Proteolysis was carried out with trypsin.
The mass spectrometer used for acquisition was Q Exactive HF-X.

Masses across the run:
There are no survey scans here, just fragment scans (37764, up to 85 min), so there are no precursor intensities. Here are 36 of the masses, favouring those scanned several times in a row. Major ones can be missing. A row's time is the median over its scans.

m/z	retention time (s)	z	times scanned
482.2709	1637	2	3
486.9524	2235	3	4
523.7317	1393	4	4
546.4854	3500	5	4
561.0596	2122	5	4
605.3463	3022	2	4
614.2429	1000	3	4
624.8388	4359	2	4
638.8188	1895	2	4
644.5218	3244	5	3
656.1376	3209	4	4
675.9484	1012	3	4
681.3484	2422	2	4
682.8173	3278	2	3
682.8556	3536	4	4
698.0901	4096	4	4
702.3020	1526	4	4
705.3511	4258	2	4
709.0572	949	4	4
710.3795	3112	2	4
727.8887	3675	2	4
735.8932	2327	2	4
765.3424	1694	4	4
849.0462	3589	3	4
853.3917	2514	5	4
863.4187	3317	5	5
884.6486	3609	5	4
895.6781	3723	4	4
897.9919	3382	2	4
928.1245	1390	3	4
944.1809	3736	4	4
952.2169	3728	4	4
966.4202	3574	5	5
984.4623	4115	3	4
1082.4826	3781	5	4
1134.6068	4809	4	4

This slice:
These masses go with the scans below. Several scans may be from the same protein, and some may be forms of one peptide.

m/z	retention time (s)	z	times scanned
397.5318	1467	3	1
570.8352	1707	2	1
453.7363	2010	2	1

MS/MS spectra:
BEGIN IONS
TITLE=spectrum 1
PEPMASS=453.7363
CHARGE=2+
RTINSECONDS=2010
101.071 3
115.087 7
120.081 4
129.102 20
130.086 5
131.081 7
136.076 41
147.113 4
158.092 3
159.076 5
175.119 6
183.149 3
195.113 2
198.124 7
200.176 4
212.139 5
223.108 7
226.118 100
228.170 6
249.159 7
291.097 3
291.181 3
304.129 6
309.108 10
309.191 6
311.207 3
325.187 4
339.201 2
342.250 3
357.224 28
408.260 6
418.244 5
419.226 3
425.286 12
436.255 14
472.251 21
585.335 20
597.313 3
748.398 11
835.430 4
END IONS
Top hit: ASK[Carbamidomethyl]QSNSK
Reliability: 0.40
Assigned peaks: 101.071 [Q immonium], 129.102 [y1-H2O], 130.086 [y1-NH3], 131.081 [a2], 147.113 [y1], 159.076 [b2], 472.251 [b4], 748.398 [y6], 835.430 [y7]

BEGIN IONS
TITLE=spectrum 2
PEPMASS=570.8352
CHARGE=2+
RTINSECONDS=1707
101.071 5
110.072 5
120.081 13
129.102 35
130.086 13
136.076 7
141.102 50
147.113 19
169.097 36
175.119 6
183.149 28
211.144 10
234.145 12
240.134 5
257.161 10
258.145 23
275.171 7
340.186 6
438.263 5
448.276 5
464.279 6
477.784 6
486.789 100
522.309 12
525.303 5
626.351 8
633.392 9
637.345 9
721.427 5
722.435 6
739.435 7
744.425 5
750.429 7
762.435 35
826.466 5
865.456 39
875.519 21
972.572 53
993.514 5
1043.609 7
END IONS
Top hit: PAPQLTVSLSK
Reliability: 0.80
Lower-ranked matches: PAPLQTVSLSK (0.15)
Assigned peaks, assuming the first: 101.071 [Q immonium], 129.102 [y1-H2O], 130.086 [y1-NH3], 141.102 [a2], 147.113 [y1], 169.097 [b2], 234.145 [y2], 438.263 [y8^2], 477.784 [y9-H2O^2], 486.789 [y9^2], 522.309 [y10^2], 626.351 [internal-PQLTVS], 875.519 [y8], 972.572 [y9], 1043.609 [y10]

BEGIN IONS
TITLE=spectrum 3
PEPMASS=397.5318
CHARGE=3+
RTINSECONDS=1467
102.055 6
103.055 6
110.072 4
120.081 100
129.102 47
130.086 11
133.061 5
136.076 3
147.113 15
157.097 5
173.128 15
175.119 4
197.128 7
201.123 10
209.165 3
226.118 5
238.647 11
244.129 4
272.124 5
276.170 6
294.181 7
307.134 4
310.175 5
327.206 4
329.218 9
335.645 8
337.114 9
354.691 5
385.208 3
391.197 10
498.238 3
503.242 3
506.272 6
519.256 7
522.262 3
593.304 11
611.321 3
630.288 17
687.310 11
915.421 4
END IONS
Top hit: NLYLGH[Carbamidomethyl]SSDK
Reliability: 0.35
Assigned peaks: 110.072 [H immonium], 129.102 [y1-H2O], 130.086 [y1-NH3], 136.076 [Y immonium], 147.113 [y1], 244.129 [y2-H2O], 307.134 [y5-NH3^2], 335.645 [y6-NH3^2], 391.197 [b3], 630.288 [y5], 687.310 [y6]

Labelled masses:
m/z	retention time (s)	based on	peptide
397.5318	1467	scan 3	NLYLGH[Carbamidomethyl]SSDK (only a guess)
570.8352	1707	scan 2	PAPQLTVSLSK (uncertain)
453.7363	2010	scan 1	ASK[Carbamidomethyl]QSNSK (only a guess)